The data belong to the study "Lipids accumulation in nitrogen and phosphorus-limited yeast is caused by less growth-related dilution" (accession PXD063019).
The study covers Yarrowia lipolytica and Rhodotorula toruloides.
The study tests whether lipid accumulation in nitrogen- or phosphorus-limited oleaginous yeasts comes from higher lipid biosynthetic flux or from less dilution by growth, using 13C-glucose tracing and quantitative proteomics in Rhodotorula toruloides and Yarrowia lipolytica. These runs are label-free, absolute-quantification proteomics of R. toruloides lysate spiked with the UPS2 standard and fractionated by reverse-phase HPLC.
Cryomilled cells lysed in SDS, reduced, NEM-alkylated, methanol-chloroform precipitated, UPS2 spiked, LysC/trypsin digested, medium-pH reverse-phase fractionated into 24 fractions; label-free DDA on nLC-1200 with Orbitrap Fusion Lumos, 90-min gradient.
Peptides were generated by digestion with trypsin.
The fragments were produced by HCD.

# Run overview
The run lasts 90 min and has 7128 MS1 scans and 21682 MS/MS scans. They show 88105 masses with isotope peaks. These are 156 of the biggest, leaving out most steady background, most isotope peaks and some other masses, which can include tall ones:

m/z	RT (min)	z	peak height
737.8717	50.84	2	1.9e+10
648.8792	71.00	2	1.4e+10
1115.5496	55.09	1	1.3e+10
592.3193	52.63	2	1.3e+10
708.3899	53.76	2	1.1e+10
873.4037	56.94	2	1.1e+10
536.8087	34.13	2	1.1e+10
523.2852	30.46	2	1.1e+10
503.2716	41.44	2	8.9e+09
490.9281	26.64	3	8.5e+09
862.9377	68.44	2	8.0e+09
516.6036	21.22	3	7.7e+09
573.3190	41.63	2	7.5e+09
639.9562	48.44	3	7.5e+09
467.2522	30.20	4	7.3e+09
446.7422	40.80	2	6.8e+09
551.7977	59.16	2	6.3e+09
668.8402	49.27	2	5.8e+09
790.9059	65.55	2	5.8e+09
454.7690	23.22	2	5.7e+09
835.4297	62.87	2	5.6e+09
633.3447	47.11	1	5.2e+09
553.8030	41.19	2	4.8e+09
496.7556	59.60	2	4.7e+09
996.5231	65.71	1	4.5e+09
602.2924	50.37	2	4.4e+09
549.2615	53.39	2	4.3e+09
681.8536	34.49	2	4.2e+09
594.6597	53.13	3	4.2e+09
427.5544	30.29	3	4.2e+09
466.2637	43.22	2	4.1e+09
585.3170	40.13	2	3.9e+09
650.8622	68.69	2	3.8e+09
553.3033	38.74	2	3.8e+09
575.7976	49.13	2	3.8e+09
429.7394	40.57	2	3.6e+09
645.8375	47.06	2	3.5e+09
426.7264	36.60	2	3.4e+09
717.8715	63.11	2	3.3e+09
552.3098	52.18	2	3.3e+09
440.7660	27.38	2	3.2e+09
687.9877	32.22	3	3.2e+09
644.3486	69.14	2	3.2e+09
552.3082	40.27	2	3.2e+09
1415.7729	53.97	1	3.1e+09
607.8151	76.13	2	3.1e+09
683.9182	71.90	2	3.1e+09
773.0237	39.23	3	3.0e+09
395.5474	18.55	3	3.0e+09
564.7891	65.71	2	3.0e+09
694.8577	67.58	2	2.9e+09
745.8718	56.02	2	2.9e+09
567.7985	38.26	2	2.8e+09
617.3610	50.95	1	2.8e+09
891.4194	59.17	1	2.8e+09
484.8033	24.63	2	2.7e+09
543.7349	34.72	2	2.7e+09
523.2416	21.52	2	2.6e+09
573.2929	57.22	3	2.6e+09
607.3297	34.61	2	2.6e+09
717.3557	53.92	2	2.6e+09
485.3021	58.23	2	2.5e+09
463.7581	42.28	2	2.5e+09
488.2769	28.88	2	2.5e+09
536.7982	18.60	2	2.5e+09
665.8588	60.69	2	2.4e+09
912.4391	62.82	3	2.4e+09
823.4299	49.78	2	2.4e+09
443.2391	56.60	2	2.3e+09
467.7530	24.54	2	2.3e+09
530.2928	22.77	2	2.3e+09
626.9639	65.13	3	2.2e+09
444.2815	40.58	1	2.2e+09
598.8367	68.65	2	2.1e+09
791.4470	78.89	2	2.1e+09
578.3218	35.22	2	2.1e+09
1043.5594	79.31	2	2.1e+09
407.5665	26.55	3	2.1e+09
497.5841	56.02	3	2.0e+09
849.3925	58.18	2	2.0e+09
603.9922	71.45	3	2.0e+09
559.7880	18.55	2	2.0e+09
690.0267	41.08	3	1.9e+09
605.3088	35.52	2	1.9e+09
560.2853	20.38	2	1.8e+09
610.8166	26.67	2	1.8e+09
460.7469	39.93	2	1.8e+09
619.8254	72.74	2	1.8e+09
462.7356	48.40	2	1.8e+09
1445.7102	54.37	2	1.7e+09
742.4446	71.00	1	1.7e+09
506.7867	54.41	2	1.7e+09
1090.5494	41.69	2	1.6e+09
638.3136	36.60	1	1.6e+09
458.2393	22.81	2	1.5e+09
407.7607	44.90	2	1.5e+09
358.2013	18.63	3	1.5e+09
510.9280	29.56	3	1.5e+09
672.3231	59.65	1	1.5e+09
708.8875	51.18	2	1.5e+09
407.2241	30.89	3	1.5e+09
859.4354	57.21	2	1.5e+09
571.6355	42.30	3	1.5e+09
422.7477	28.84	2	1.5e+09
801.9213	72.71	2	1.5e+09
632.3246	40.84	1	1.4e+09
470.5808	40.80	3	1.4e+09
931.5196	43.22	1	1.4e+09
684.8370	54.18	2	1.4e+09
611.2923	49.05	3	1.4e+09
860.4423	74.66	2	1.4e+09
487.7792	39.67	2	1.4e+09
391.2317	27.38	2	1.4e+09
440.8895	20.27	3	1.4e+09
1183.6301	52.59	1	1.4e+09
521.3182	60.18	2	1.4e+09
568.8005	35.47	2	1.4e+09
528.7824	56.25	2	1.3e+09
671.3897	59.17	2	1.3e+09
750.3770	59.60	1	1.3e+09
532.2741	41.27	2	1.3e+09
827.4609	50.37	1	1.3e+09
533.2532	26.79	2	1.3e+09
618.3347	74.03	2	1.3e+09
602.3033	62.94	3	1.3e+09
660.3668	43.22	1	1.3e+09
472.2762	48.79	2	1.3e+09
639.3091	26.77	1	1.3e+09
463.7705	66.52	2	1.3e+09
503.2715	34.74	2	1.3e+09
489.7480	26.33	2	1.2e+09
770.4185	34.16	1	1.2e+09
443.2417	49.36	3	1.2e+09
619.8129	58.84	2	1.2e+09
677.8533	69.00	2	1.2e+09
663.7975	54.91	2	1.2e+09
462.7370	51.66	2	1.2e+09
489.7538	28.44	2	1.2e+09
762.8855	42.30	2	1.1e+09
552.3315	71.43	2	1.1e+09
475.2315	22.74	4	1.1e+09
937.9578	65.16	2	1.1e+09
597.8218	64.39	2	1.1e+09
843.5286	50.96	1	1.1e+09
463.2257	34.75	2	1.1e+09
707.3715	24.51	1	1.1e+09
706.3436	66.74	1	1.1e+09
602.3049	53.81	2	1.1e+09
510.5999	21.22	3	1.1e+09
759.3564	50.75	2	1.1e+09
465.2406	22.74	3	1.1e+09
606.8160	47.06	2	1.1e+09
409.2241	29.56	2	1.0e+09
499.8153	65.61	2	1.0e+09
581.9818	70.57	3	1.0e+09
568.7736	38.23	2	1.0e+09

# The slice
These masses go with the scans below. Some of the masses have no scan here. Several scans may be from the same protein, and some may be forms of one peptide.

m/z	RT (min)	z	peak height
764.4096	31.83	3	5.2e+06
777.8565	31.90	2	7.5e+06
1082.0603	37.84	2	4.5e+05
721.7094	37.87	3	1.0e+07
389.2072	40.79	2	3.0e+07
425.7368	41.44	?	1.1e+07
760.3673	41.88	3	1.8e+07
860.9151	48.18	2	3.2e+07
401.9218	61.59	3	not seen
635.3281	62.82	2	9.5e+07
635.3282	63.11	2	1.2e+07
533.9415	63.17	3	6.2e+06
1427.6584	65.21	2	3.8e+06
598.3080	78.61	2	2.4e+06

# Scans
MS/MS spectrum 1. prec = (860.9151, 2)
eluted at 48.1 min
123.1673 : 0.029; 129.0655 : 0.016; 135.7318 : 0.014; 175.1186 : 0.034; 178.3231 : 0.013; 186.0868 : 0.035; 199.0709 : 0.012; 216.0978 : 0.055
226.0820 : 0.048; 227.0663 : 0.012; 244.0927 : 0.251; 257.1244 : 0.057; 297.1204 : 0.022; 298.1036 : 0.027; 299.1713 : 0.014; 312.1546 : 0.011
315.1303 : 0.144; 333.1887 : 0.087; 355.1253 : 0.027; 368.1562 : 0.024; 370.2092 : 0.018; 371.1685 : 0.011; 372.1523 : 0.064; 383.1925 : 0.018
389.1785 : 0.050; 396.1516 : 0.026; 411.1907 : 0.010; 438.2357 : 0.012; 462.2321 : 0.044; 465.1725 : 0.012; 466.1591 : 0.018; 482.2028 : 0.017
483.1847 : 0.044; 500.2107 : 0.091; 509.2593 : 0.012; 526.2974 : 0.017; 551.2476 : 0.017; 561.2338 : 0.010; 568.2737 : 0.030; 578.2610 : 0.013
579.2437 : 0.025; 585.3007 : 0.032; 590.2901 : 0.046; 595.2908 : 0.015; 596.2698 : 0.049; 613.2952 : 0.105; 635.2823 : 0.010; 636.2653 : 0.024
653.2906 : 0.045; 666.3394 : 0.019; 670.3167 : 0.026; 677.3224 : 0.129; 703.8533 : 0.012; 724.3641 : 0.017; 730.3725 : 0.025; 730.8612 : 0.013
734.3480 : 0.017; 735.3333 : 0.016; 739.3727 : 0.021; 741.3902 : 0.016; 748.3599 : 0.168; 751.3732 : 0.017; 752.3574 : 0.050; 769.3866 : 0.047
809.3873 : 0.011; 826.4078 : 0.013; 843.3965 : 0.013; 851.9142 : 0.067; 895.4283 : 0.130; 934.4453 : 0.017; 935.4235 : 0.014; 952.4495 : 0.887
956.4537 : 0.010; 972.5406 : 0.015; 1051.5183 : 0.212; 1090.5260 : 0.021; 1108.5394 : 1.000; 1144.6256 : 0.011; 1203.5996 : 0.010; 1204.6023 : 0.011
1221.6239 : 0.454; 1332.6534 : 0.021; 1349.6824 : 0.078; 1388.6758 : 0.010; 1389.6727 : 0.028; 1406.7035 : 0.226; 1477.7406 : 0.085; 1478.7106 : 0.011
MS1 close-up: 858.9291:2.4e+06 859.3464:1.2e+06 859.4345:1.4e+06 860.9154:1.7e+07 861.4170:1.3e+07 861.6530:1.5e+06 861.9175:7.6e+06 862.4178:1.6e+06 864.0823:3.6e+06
Best candidate: NEAGQLGVGFASQEGTR
Estimated confidence: very high
Competing matches: none close
Protein: BY PROTMAP: gi|342320765|gb|EGU12704.1| putative Uvb-resistance protein uvr8 [Rhodotorula glutinis ATCC 204091] (FGENESH: predicted gene_1.452, A0A0K3CBS2)
Fragment ions: 129.0655 AG internal, 175.1186 y1, 186.0868 GQ internal, 216.0978 a2, 226.0820 b2-H2O, 227.0663 b2-NH3, 244.0927 b2, 257.1244 AGQ internal, 297.1204 b3-H2O, 298.1036 b3-NH3, 299.1713 GQL internal, 315.1303 b3, 333.1887 y3, 355.1253 b4-NH3, 370.2092 AGQL internal, 372.1523 b4, 462.2321 y4, 482.2028 b5-H2O, 483.1847 b5-NH3, 500.2107 b5, 585.3007 a6, 590.2901 y5, 596.2698 b6-NH3, 613.2952 b6, 653.2906 b7-NH3, 666.3394 y13-H2O²⁺, 670.3167 b7, 677.3224 y6, 703.8533 y14²⁺, 730.3725 y15-H2O²⁺, 730.8612 y15-NH3²⁺, 739.3727 y15²⁺, 741.3902 a8, 748.3599 y7, 751.3732 b8-H2O, 752.3574 b8-NH3, 769.3866 b8, 809.3873 b9-NH3, 826.4078 b9, 851.9142 parent-H2O²⁺, 895.4283 y8, 934.4453 y9-H2O, 935.4235 y9-NH3, 952.4495 y9, 956.4537 b10-NH3, 1051.5183 y10, 1090.5260 y11-H2O, 1108.5394 y11, 1204.6023 y12-NH3, 1221.6239 y12, 1332.6534 y13-NH3, 1349.6824 y13, 1389.6727 y14-NH3, 1406.7035 y14, 1477.7406 y15

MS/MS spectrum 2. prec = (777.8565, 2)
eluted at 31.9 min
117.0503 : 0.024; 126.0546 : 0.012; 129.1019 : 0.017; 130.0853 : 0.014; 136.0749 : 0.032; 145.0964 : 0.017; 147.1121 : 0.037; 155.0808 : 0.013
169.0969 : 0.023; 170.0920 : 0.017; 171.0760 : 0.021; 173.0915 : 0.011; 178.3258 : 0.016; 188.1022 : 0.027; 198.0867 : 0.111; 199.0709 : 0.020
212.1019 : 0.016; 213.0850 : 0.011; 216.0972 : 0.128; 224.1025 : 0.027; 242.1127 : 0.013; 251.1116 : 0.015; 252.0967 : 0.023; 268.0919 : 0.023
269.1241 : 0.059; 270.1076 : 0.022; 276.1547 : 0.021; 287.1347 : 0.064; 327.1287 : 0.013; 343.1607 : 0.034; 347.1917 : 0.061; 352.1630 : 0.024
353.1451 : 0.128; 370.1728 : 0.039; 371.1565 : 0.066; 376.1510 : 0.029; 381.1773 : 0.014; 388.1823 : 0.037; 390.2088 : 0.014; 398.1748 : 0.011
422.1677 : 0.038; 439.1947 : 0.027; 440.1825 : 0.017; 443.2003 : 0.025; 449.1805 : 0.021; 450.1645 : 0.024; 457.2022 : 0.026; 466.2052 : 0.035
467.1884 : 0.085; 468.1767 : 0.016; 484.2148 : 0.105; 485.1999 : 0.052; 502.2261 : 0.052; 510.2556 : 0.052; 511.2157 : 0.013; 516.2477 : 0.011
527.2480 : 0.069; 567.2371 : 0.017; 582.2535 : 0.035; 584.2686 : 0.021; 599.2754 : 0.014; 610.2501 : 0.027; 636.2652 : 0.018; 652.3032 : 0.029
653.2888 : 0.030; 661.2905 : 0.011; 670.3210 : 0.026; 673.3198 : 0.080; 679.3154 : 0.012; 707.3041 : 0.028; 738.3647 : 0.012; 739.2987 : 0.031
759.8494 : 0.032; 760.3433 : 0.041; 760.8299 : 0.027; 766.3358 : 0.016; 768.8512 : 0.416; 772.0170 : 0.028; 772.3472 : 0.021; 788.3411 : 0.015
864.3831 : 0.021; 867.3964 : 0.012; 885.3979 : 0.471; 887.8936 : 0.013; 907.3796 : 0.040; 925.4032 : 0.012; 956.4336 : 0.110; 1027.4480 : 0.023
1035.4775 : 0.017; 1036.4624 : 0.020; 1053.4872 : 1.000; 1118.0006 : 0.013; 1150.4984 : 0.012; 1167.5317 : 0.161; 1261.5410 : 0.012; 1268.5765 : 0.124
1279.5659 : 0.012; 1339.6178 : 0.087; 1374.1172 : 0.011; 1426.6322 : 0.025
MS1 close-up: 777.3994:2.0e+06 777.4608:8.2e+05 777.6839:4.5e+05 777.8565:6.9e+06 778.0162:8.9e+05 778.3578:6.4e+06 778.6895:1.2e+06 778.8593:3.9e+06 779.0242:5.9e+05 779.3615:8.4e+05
Best candidate: QSATNPAPDYYAEK
Estimated confidence: very high
Competing matches: none close
Protein: Presequence translocated-associated motor subunit PAM17 (Rt10032_c16g5748, A0A511KN05)
Fragment ions: 129.1019 y1-H2O, 130.0853 y1-NH3, 136.0749 Y immonium, 145.0964 AT-CO internal, 147.1121 y1, 155.0808 AT-H2O internal, 169.0969 PA internal, 173.0915 AT internal, 188.1022 a2, 198.0867 b2-H2O, 199.0709 b2-NH3, 212.1019 NP internal, 213.0850 PD internal, 216.0972 b2, 269.1241 b3-H2O, 270.1076 b3-NH3, 276.1547 y2, 287.1347 b3, 347.1917 y3, 370.1728 b4-H2O, 371.1565 b4-NH3, 376.1510 PDY internal, 381.1773 PAPD internal, 388.1823 b4, 443.2003 y7²⁺, 484.2148 b5-H2O, 485.1999 b5-NH3, 502.2261 b5, 510.2556 y4, 527.2480 y9²⁺, 582.2535 b6-NH3, 584.2686 y10²⁺, 599.2754 b6, 610.2501 PDYYA internal, 652.3032 b7-H2O, 653.2888 b7-NH3, 670.3210 b7, 673.3198 y5, 707.3041 PAPDYY internal, 768.8512 parent-H2O²⁺, 788.3411 y6, 864.3831 b9-H2O, 867.3964 y7-H2O, 885.3979 y7, 956.4336 y8, 1027.4480 b10-H2O, 1035.4775 y9-H2O, 1036.4624 y9-NH3, 1053.4872 y9, 1150.4984 y10-NH3, 1167.5317 y10, 1261.5410 b12-H2O, 1268.5765 y11, 1279.5659 b12, 1339.6178 y12, 1426.6322 y13

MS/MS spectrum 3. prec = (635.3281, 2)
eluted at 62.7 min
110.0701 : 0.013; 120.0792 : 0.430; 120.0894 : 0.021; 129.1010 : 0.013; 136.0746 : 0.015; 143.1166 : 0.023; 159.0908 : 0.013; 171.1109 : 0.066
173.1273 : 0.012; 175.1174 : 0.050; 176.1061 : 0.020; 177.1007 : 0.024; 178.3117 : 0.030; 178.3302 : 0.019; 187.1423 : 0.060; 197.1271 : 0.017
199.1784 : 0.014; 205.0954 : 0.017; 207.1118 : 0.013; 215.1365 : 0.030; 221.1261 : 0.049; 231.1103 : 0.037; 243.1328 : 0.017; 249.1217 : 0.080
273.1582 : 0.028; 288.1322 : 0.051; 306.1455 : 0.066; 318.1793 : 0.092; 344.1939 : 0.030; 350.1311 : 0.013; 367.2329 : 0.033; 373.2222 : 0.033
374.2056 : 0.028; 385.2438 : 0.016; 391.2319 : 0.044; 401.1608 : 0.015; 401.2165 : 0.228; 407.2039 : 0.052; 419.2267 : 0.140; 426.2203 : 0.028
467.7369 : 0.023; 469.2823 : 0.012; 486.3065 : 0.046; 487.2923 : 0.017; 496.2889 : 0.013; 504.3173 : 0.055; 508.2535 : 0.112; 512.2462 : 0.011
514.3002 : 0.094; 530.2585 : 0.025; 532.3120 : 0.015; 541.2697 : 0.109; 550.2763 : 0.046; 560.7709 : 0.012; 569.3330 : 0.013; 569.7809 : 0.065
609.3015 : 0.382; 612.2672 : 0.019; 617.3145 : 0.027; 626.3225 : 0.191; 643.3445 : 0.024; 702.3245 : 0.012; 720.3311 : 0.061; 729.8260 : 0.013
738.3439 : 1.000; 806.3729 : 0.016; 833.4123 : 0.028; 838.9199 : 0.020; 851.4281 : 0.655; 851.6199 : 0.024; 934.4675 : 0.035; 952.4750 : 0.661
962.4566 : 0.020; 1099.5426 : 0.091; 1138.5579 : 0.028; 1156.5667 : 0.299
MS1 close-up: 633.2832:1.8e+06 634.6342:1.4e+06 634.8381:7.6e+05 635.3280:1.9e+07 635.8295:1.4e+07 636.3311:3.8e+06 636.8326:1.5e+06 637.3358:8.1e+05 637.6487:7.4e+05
Best candidate: LGFTIETTTMR
Estimated confidence: very high
Competing matches: none close
Protein: Uncharacterized protein (FGENESH: predicted gene_9.468, A0A0K3CQ01)
Fragment ions: 120.0792 F immonium, 143.1166 a2, 171.1109 b2, 175.1174 y1, 177.1007 GF-CO internal, 187.1423 TI-CO internal, 197.1271 TI-H2O internal, 205.0954 GF internal, 215.1365 TI internal, 221.1261 FT-CO internal, 231.1103 FT-H2O internal, 243.1328 IE internal, 249.1217 FT internal, 288.1322 GFT-H2O internal, 306.1455 GFT internal, 318.1793 b3, 391.2319 a4, 401.2165 b4-H2O, 407.2039 y3, 419.2267 b4, 426.2203 y7²⁺, 467.7369 y8-H2O²⁺, 504.3173 a5, 508.2535 y4, 514.3002 b5-H2O, 532.3120 b5, 541.2697 y9-H2O²⁺, 550.2763 y9²⁺, 569.7809 y10-H2O²⁺, 609.3015 y5, 626.3225 parent-H2O²⁺, 643.3445 b6-H2O, 720.3311 y6-H2O, 738.3439 y6, 833.4123 y7-H2O, 851.4281 y7, 934.4675 y8-H2O, 952.4750 y8, 1099.5426 y9, 1138.5579 y10-H2O, 1156.5667 y10

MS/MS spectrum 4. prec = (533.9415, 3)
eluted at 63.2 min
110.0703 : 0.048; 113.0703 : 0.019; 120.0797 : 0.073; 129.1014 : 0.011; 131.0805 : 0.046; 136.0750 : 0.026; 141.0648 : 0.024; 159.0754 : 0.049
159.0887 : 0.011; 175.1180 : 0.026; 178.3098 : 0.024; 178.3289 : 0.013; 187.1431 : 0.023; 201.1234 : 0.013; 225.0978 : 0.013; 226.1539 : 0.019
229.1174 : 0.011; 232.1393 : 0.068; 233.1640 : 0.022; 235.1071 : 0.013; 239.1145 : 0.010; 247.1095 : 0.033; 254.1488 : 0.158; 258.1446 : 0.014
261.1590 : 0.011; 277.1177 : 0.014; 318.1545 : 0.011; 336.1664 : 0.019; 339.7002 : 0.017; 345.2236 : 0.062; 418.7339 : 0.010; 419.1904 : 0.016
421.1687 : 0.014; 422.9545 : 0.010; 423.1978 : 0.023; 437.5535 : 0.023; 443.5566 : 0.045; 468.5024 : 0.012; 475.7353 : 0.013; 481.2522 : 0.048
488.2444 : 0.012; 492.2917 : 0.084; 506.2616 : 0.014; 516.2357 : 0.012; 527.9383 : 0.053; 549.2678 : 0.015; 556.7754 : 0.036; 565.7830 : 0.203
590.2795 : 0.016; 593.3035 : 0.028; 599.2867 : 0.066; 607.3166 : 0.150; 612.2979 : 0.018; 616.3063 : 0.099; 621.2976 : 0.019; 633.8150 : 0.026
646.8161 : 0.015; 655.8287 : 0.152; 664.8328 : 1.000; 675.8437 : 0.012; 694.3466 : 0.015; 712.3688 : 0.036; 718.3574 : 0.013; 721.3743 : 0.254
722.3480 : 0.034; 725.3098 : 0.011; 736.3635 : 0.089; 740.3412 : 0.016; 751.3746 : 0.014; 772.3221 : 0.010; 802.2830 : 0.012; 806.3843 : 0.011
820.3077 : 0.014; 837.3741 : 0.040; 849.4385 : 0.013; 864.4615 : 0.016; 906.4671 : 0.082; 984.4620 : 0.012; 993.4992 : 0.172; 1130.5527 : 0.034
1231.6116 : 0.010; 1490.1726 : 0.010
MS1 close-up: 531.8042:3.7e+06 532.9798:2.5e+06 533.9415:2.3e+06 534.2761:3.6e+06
Best candidate: GTLPTHSGLEDFLGR
Estimated confidence: very high
Competing matches: none close
Protein: BY PROTMAP: gi|472587984|gb|EMS25480.1| Exocyst complex, component Exoc1 [Rhodosporidium toruloides NP11] gi|647401513|emb|CDR47803.1| RHTO0S15e02168g1_1 [Rhodosporidium toruloides] (FGENESH: predicted gene_7.444, A0A0K3CGY4)
Fragment ions: 110.0703 H immonium, 120.0797 F immonium, 131.0805 a2, 141.0648 b2-H2O, 159.0754 b2, 175.1180 y1, 225.0978 HS internal, 232.1393 y2, 233.1640 FL-CO internal, 239.1145 TH internal, 254.1488 b3-H2O, 258.1446 SGL internal, 261.1590 FL internal, 318.1545 PTH-H2O internal, 336.1664 PTH internal, 345.2236 y3, 423.1978 PTHS internal, 443.5566 y12³⁺, 481.2522 y13³⁺, 488.2444 b10-H2O²⁺, 492.2917 y4, 527.9383 parent-H2O³⁺, 556.7754 y10-H2O²⁺, 565.7830 y10²⁺, 593.3035 PTHSGL internal, 607.3166 b6, 616.3063 y11²⁺, 655.8287 y12-H2O²⁺, 664.8328 y12²⁺, 675.8437 b13-H2O²⁺, 694.3466 b7, 712.3688 y13-H2O²⁺, 718.3574 y6-H2O, 721.3743 y13²⁺, 736.3635 y6, 751.3746 b8, 849.4385 y7, 864.4615 b9, 906.4671 y8, 993.4992 b10, 1130.5527 y10, 1231.6116 y11

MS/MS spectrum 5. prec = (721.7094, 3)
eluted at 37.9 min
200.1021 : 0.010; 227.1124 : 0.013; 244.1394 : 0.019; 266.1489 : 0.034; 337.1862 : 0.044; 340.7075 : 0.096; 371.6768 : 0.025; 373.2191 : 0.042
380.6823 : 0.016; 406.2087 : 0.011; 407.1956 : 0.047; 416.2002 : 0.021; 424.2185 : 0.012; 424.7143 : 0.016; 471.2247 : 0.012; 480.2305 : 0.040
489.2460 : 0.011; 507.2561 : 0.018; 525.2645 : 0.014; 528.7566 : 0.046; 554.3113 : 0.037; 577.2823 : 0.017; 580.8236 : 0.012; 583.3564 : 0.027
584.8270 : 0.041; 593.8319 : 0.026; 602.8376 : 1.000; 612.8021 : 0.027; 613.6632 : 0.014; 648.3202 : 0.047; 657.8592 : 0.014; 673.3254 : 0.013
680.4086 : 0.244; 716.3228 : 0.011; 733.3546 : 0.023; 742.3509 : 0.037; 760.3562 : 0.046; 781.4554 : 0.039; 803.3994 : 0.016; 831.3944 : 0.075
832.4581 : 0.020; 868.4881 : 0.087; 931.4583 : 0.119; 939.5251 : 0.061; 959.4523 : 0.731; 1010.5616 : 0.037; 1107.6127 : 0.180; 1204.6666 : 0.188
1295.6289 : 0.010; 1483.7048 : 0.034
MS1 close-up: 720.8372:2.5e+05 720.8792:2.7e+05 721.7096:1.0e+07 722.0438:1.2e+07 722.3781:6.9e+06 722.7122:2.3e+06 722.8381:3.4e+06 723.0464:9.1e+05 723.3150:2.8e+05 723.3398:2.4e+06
Best candidate: SRPSTSGSAQPPAASTPPIPTR
Estimated confidence: very high
Competing matches: none close
Protein: BY PROTMAP: gi|472587984|gb|EMS25480.1| Exocyst complex, component Exoc1 [Rhodosporidium toruloides NP11] gi|647401513|emb|CDR47803.1| RHTO0S15e02168g1_1 [Rhodosporidium toruloides] (FGENESH: predicted gene_7.444, A0A0K3CGY4)
Fragment ions: 200.1021 AQ internal, 227.1124 b2-NH3, 244.1394 b2, 266.1489 PPA internal, 337.1862 PPAA internal, 340.7075 y6²⁺, 371.6768 b8-H2O²⁺, 373.2191 y3, 380.6823 b8²⁺, 407.1956 b9-H2O²⁺, 416.2002 b9²⁺, 424.2185 PPAAS internal, 471.2247 b10-H2O²⁺, 480.2305 b10²⁺, 525.2645 PPAAST internal, 528.7566 b11²⁺, 554.3113 y11²⁺, 577.2823 b12²⁺, 583.3564 y5, 593.8319 y12-H2O²⁺, 602.8376 y12²⁺, 612.8021 b13²⁺, 648.3202 b14²⁺, 657.8592 y13-H2O²⁺, 673.3254 b7, 680.4086 y6, 733.3546 b16-H2O²⁺, 760.3562 b8, 781.4554 y7, 803.3994 a9, 831.3944 b9, 868.4881 y8, 931.4583 a10, 939.5251 y9, 959.4523 b10, 1010.5616 y10, 1107.6127 y11, 1204.6666 y12, 1295.6289 b14, 1483.7048 b16

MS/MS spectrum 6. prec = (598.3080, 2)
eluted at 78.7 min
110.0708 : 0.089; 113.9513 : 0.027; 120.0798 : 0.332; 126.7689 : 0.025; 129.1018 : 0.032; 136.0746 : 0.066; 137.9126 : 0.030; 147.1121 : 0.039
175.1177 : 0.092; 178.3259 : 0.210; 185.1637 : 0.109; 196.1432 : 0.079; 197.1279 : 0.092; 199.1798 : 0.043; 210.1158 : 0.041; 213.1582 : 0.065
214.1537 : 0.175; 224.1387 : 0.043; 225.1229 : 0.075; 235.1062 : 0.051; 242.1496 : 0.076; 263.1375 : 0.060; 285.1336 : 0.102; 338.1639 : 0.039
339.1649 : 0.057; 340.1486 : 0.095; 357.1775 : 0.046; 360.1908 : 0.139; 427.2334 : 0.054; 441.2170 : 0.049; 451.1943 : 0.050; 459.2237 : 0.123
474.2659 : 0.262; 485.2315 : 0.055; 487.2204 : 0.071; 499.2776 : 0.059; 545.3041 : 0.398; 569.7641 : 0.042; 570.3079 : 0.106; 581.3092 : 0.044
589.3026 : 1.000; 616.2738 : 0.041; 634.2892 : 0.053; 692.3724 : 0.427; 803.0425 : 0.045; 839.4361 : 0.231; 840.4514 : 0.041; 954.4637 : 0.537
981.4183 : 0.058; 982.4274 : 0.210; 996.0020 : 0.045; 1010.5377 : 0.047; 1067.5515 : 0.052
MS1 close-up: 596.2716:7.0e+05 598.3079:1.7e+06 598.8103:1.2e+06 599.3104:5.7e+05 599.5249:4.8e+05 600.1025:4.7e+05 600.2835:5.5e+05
Best candidate: QLDFFAGLER
Estimated confidence: very high
Competing matches: none close
Protein: BY PROTMAP: gi|472587984|gb|EMS25480.1| Exocyst complex, component Exoc1 [Rhodosporidium toruloides NP11] gi|647401513|emb|CDR47803.1| RHTO0S15e02168g1_1 [Rhodosporidium toruloides] (FGENESH: predicted gene_7.444, A0A0K3CGY4)
Fragment ions: 120.0798 F immonium, 175.1177 y1, 214.1537 a2, 224.1387 b2-H2O, 225.1229 b2-NH3, 242.1496 b2, 339.1649 b3-H2O, 340.1486 b3-NH3, 357.1775 b3, 474.2659 y4, 487.2204 b4-NH3, 545.3041 y5, 589.3026 parent-H2O²⁺, 634.2892 b5-NH3, 692.3724 y6, 839.4361 y7, 954.4637 y8, 1067.5515 y9

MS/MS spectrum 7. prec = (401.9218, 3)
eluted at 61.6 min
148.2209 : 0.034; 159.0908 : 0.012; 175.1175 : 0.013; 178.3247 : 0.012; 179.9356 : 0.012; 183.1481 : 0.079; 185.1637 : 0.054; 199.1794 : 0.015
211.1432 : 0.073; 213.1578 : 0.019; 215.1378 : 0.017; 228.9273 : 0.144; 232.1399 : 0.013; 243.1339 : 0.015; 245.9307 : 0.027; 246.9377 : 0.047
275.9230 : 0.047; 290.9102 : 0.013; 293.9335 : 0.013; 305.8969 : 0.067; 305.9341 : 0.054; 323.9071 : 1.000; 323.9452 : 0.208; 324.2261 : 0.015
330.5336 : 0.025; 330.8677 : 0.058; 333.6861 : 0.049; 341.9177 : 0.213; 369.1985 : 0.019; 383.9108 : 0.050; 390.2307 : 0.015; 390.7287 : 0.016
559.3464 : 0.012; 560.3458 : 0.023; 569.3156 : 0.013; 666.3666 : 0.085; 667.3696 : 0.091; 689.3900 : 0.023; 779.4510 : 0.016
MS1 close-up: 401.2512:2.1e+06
Best candidate: LVPIIPSLHGR as its M+2 isotope
Estimated confidence: high
Competing matches: none close
Protein: Uncharacterized protein (FGENESH: predicted gene_9.468, A0A0K3CQ01)
Fragment ions: 175.1175 y1, 185.1637 a2, 213.1578 b2, 232.1399 y2, 330.5336 y9³⁺, 330.8677 y9³⁺ M+1, 333.6861 y6²⁺, 369.1985 y3, 390.2307 y7²⁺, 390.7287 y7²⁺ M+1, 569.3156 y5, 666.3666 y6, 667.3696 y6 M+1, 779.4510 y7

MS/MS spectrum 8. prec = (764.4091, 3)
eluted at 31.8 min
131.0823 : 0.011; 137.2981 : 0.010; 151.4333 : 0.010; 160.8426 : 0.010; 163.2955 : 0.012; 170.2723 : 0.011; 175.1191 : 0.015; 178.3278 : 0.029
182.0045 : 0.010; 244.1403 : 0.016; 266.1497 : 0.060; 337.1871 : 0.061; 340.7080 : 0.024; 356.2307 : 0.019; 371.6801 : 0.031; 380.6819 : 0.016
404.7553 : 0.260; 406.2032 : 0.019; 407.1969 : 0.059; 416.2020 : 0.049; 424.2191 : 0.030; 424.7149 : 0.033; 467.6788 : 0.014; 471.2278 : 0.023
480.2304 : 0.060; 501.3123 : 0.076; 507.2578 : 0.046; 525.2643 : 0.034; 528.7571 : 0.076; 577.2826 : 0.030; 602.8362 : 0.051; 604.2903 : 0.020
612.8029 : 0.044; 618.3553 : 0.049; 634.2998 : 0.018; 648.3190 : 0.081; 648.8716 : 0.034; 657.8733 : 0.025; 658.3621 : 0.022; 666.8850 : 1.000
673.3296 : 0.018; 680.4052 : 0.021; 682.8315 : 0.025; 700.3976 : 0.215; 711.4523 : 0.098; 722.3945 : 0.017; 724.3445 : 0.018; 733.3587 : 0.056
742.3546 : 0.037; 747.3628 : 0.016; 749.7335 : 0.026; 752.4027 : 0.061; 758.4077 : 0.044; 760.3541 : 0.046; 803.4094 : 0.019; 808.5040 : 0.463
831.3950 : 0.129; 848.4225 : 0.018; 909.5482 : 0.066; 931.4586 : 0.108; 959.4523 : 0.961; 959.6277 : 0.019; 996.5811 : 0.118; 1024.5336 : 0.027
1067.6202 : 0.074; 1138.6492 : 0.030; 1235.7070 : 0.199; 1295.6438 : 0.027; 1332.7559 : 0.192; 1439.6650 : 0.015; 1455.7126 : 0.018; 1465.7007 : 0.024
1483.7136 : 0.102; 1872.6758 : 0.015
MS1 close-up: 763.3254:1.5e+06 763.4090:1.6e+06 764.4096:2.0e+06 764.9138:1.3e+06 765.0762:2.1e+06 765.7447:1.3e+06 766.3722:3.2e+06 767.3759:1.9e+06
Compared with scan 5, the neutral mass is about 128.10 Da heavier. The peaks in common include that scan's b10, b10²⁺, b11²⁺, b12²⁺, b13²⁺, b14, b14²⁺ and b16. Moved by the same mass, divided by the ion's charge: scan 5's y3 to 501.3123 (y4 here), y5 to 711.4523 (y6 here), y6 to 808.5040 (y7 here), y6²⁺ to 404.7553 (y7²⁺ here), y7 to 909.5482 (y8 here).
Best candidate: SRPSTSGSAQPPAASTPPIPTRK
Estimated confidence: very high
Competing matches: none close
Protein: BY PROTMAP: gi|472587984|gb|EMS25480.1| Exocyst complex, component Exoc1 [Rhodosporidium toruloides NP11] gi|647401513|emb|CDR47803.1| RHTO0S15e02168g1_1 [Rhodosporidium toruloides] (FGENESH: predicted gene_7.444, A0A0K3CGY4)
Fragment ions: 244.1403 b2, 266.1497 PPA internal, 337.1871 PPAA internal, 356.2307 y6²⁺, 371.6801 b8-H2O²⁺, 380.6819 b8²⁺, 404.7553 y7²⁺, 407.1969 b9-H2O²⁺, 416.2020 b9²⁺, 424.2191 PPAAS internal, 471.2278 b10-H2O²⁺, 480.2304 b10²⁺, 501.3123 y4, 525.2643 PPAAST internal, 528.7571 b11²⁺, 577.2826 b12²⁺, 604.2903 b13-NH3²⁺, 612.8029 b13²⁺, 618.3553 y12²⁺, 648.3190 b14²⁺, 657.8733 y13-H2O²⁺, 658.3621 y13-NH3²⁺, 666.8850 y13²⁺, 673.3296 b7, 682.8315 b15-H2O²⁺, 711.4523 y6, 722.3945 y14-NH3²⁺, 733.3587 b16-H2O²⁺, 742.3546 b16²⁺, 758.4077 parent-H2O³⁺, 760.3541 b8, 808.5040 y7, 831.3950 b9, 909.5482 y8, 931.4586 a10, 959.4523 b10, 996.5811 y9, 1024.5336 y21²⁺, 1067.6202 y10, 1138.6492 y11, 1235.7070 y12, 1295.6438 b14, 1332.7559 y13, 1455.7126 a16, 1465.7007 b16-H2O, 1483.7136 b16

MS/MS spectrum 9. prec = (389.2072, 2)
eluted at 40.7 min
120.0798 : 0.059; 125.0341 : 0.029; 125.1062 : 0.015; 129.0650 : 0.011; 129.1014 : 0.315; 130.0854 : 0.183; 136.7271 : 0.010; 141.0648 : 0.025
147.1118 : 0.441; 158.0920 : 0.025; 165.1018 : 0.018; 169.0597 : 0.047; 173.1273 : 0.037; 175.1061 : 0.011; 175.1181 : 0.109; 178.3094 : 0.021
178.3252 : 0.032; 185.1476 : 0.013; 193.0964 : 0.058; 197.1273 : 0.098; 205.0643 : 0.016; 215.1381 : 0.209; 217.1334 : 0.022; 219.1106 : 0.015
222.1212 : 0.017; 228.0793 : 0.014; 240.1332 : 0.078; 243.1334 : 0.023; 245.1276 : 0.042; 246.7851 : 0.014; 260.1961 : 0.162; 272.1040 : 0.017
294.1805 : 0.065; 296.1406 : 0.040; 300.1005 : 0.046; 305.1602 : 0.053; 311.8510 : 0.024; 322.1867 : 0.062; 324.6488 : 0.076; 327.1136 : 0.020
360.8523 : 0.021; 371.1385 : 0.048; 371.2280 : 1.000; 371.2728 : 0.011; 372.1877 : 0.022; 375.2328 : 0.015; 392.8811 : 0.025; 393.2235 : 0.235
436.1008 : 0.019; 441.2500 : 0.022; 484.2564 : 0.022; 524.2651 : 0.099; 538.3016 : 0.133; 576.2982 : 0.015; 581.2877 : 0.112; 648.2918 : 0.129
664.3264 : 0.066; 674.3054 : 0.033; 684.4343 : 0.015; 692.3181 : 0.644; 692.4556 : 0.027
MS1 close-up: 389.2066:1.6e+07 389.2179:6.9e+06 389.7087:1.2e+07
Best candidate: none found

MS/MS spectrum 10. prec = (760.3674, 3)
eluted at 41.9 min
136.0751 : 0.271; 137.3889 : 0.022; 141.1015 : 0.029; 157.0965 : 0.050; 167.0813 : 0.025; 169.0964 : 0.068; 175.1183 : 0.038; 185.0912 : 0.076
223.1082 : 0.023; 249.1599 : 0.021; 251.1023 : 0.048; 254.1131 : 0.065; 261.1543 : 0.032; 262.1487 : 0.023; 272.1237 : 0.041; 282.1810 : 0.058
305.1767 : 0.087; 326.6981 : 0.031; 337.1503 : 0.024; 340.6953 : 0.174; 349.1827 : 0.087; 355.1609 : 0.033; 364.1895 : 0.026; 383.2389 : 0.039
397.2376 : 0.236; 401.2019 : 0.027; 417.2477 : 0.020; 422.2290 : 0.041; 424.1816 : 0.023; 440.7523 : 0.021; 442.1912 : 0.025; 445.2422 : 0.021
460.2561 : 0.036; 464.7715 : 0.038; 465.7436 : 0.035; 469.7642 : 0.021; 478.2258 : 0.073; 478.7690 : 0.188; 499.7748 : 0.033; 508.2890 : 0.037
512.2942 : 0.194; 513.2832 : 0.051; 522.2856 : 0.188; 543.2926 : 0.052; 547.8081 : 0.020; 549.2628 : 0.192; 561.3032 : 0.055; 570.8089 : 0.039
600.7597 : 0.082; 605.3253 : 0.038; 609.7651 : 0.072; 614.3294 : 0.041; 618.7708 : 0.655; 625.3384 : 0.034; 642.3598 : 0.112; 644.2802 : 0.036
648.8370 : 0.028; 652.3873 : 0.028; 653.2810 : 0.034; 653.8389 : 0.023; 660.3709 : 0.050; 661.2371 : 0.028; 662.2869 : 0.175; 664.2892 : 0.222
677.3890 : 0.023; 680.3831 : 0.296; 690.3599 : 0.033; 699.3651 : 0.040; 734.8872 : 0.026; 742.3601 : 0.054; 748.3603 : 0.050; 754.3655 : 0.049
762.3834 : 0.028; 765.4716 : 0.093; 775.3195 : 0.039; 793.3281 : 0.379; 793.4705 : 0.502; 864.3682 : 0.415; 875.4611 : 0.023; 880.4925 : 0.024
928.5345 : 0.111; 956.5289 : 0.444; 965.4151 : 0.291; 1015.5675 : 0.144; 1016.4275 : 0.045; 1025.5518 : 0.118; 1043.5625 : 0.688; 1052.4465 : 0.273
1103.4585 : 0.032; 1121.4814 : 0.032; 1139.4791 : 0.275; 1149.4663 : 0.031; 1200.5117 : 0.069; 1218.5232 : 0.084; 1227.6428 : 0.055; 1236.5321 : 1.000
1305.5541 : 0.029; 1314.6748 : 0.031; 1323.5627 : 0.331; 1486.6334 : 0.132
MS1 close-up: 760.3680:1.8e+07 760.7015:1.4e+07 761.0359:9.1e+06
Best candidate: GRLGQPALYSPSSTAEDAESSR
Estimated confidence: very high
Competing matches: none close
Protein: BY PROTMAP: gi|342320765|gb|EGU12704.1| putative Uvb-resistance protein uvr8 [Rhodotorula glutinis ATCC 204091] (FGENESH: predicted gene_1.452, A0A0K3CBS2)
Fragment ions: 136.0751 Y immonium, 141.1015 PA-CO internal, 157.0965 SP-CO internal, 167.0813 SP-H2O internal, 169.0964 PA internal, 175.1183 y1, 185.0912 SP internal, 223.1082 YS-CO internal, 251.1023 YS internal, 254.1131 SPS-H2O internal, 262.1487 y2, 272.1237 SPS internal, 282.1810 PAL internal, 305.1767 b6²⁺, 340.6953 b7²⁺, 349.1827 y3, 364.1895 LYS internal, 397.2376 b8²⁺, 445.2422 PALY internal, 469.7642 b9-H2O²⁺, 478.2258 y4, 478.7690 b9²⁺, 512.2942 b5, 513.2832 b10-H2O²⁺, 522.2856 b10²⁺, 549.2628 y5, 570.8089 b11²⁺, 605.3253 b12-H2O²⁺, 609.7651 y12-H2O²⁺, 614.3294 b12²⁺, 618.7708 y12²⁺, 648.8370 b13-H2O²⁺, 652.3873 a7, 653.2810 y13-H2O²⁺, 662.2869 y13²⁺, 664.2892 y6, 680.3831 b7, 699.3651 b14-H2O²⁺, 734.8872 b15-H2O²⁺, 754.3655 parent-H2O³⁺, 765.4716 a8, 775.3195 y7-H2O, 793.3281 y7, 793.4705 b8, 864.3682 y8, 928.5345 a9, 956.5289 b9, 965.4151 y9, 1015.5675 a10, 1025.5518 b10-H2O, 1043.5625 b10, 1052.4465 y10, 1139.4791 y11, 1218.5232 y12-H2O, 1227.6428 b12, 1236.5321 y12, 1305.5541 y13-H2O, 1314.6748 b13, 1323.5627 y13, 1486.6334 y14

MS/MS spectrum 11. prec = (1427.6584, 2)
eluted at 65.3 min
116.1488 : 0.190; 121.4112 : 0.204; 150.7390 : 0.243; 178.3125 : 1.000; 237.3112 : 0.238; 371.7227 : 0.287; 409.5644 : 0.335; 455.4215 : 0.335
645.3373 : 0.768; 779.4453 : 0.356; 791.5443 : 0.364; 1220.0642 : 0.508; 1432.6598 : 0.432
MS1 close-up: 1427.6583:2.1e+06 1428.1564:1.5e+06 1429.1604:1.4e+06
Best candidate: ETGQPAQESFIAYVQTSEDQPGSTQR
Estimated confidence: low
Competing matches: none close
Protein: BY PROTMAP: gi|472587984|gb|EMS25480.1| Exocyst complex, component Exoc1 [Rhodosporidium toruloides NP11] gi|647401513|emb|CDR47803.1| RHTO0S15e02168g1_1 [Rhodosporidium toruloides] (FGENESH: predicted gene_7.444, A0A0K3CGY4), if the peptide is right
Fragment ions: 645.3373 y6, 1220.0642 y22²⁺, 1432.6598 y13

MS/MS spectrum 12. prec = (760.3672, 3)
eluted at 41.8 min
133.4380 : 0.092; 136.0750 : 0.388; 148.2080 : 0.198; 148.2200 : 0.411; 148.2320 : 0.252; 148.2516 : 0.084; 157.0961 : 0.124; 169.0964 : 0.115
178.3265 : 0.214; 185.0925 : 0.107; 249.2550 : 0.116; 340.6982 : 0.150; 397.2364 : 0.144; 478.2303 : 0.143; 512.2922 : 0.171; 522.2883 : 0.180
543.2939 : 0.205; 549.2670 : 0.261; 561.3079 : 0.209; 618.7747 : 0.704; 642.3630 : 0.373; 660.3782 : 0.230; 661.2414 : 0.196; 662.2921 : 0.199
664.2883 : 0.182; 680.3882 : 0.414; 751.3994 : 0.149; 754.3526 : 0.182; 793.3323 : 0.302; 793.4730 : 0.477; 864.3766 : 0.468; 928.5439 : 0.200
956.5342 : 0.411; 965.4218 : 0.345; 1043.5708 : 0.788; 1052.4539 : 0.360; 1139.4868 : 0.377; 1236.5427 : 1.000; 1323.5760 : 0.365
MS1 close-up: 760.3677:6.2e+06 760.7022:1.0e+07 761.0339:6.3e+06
The same precursor as scan 10 and at about the same time. Recurring here: scan 10's y8, y9, y10, y11, y12, y12²⁺, y13 and y13²⁺.
Best candidate: GRLGQPALYSPSSTAEDAESSR
Estimated confidence: very high
Competing matches: none close
Protein: BY PROTMAP: gi|342320765|gb|EGU12704.1| putative Uvb-resistance protein uvr8 [Rhodotorula glutinis ATCC 204091] (FGENESH: predicted gene_1.452, A0A0K3CBS2)
Fragment ions: 136.0750 Y immonium, 169.0964 PA internal, 185.0925 SP internal, 340.6982 b7²⁺, 397.2364 b8²⁺, 478.2303 y4, 512.2922 b5, 522.2883 b10²⁺, 549.2670 y5, 618.7747 y12²⁺, 662.2921 y13²⁺, 664.2883 y6, 680.3882 b7, 793.3323 y7, 793.4730 b8, 864.3766 y8, 928.5439 a9, 956.5342 b9, 965.4218 y9, 1043.5708 b10, 1052.4539 y10, 1139.4868 y11, 1236.5427 y12, 1323.5760 y13

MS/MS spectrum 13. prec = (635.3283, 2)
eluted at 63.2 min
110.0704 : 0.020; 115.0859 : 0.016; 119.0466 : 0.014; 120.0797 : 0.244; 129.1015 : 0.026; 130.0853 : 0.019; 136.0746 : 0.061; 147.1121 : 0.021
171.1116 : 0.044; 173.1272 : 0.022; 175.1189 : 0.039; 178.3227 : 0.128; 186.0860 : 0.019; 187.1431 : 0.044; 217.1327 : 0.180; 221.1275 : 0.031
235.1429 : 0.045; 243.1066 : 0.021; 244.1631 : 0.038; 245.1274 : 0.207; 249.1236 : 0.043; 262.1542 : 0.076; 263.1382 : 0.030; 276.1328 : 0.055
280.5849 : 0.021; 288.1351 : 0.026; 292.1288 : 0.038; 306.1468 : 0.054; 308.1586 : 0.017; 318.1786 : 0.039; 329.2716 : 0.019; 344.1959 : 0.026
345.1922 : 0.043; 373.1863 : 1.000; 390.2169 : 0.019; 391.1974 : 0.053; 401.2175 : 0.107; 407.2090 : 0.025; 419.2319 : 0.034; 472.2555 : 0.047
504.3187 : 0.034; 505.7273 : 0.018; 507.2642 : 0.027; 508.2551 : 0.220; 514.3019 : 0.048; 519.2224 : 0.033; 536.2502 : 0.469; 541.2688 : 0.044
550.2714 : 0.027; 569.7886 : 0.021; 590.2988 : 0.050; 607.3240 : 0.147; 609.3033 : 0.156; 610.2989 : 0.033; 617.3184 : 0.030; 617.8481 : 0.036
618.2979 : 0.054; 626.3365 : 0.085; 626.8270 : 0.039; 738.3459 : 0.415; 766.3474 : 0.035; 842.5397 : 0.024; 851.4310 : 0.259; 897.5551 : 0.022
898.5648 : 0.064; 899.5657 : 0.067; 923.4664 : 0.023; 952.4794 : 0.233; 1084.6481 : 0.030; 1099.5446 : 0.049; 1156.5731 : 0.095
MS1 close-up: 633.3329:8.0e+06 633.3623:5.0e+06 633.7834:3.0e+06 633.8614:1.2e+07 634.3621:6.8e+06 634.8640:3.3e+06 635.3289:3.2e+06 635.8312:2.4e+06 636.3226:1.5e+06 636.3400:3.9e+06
Same precursor as scan 3 and at about the same time. Shared peaks include scan 3's y4, y5, y6, y7, y8, y9, y9²⁺ and y10.
Best candidate: LGFTIETTTMR
Estimated confidence: very high
Competing matches: none close
Protein: Uncharacterized protein (FGENESH: predicted gene_9.468, A0A0K3CQ01)
Fragment ions: 120.0797 F immonium, 171.1116 b2, 175.1189 y1, 288.1351 GFT-H2O internal, 306.1468 GFT internal, 318.1786 b3, 401.2175 b4-H2O, 407.2090 y3, 419.2319 b4, 508.2551 y4, 514.3019 b5-H2O, 541.2688 y9-H2O²⁺, 550.2714 y9²⁺, 569.7886 y10-H2O²⁺, 609.3033 y5, 738.3459 y6, 851.4310 y7, 952.4794 y8, 1099.5446 y9, 1156.5731 y10

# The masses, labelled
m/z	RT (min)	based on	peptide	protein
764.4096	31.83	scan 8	SRPSTSGSAQPPAASTPPIPTRK	BY PROTMAP: gi|472587984|gb|EMS25480.1| Exocyst complex, component Exoc1 [Rhodosporidium toruloides NP11] gi|647401513|emb|CDR47803.1| RHTO0S15e02168g1_1 [Rhodosporidium toruloides] (A0A0K3CGY4)
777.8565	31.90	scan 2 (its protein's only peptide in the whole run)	QSATNPAPDYYAEK	Presequence translocated-associated motor subunit PAM17 (A0A511KN05) (rests on one peptide)
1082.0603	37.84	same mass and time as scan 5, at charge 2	SRPSTSGSAQPPAASTPPIPTR	BY PROTMAP: gi|472587984|gb|EMS25480.1| Exocyst complex, component Exoc1 [Rhodosporidium toruloides NP11] gi|647401513|emb|CDR47803.1| RHTO0S15e02168g1_1 [Rhodosporidium toruloides] (A0A0K3CGY4)
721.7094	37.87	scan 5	SRPSTSGSAQPPAASTPPIPTR	BY PROTMAP: gi|472587984|gb|EMS25480.1| Exocyst complex, component Exoc1 [Rhodosporidium toruloides NP11] gi|647401513|emb|CDR47803.1| RHTO0S15e02168g1_1 [Rhodosporidium toruloides] (A0A0K3CGY4)
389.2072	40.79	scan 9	not assigned	-
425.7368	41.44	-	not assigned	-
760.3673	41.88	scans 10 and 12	GRLGQPALYSPSSTAEDAESSR	BY PROTMAP: gi|342320765|gb|EGU12704.1| putative Uvb-resistance protein uvr8 [Rhodotorula glutinis ATCC 204091] (A0A0K3CBS2)
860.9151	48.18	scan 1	NEAGQLGVGFASQEGTR	BY PROTMAP: gi|342320765|gb|EGU12704.1| putative Uvb-resistance protein uvr8 [Rhodotorula glutinis ATCC 204091] (A0A0K3CBS2)
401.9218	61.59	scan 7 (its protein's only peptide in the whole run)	LVPIIPSLHGR as its M+2 isotope	Uncharacterized protein (A0A0K3CQ01) (rests on one peptide)
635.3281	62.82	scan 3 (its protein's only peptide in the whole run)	LGFTIETTTMR	Uncharacterized protein (A0A0K3CQ01) (rests on one peptide)
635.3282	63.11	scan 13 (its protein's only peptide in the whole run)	LGFTIETTTMR	Uncharacterized protein (A0A0K3CQ01) (rests on one peptide)
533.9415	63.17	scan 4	GTLPTHSGLEDFLGR	BY PROTMAP: gi|472587984|gb|EMS25480.1| Exocyst complex, component Exoc1 [Rhodosporidium toruloides NP11] gi|647401513|emb|CDR47803.1| RHTO0S15e02168g1_1 [Rhodosporidium toruloides] (A0A0K3CGY4)
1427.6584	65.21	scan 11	ETGQPAQESFIAYVQTSEDQPGSTQR (uncertain)	BY PROTMAP: gi|472587984|gb|EMS25480.1| Exocyst complex, component Exoc1 [Rhodosporidium toruloides NP11] gi|647401513|emb|CDR47803.1| RHTO0S15e02168g1_1 [Rhodosporidium toruloides] (A0A0K3CGY4), if the peptide is right
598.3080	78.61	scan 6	QLDFFAGLER	BY PROTMAP: gi|472587984|gb|EMS25480.1| Exocyst complex, component Exoc1 [Rhodosporidium toruloides NP11] gi|647401513|emb|CDR47803.1| RHTO0S15e02168g1_1 [Rhodosporidium toruloides] (A0A0K3CGY4)

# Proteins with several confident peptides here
- Scans 1, 10 and 12: 2 peptides of BY PROTMAP: gi|342320765|gb|EGU12704.1| putative Uvb-resistance protein uvr8 [Rhodotorula glutinis ATCC 204091] (FGENESH: predicted gene_1.452, A0A0K3CBS2). These scans cover residues 104-120 and 179-200 of its 492 residues.
- Scans 3, 7 and 13: 2 peptides of Uncharacterized protein (FGENESH: predicted gene_9.468, A0A0K3CQ01). These scans cover residues 48-58 and 212-222 of its 298 residues.
- Scans 4, 5, 6 and 8: 4 peptides of BY PROTMAP: gi|472587984|gb|EMS25480.1| Exocyst complex, component Exoc1 [Rhodosporidium toruloides NP11] gi|647401513|emb|CDR47803.1| RHTO0S15e02168g1_1 [Rhodosporidium toruloides] (FGENESH: predicted gene_7.444, A0A0K3CGY4). These scans cover residues 386-408, 650-664 and 1041-1050 of its 1164 residues. Scan 11 may belong here too.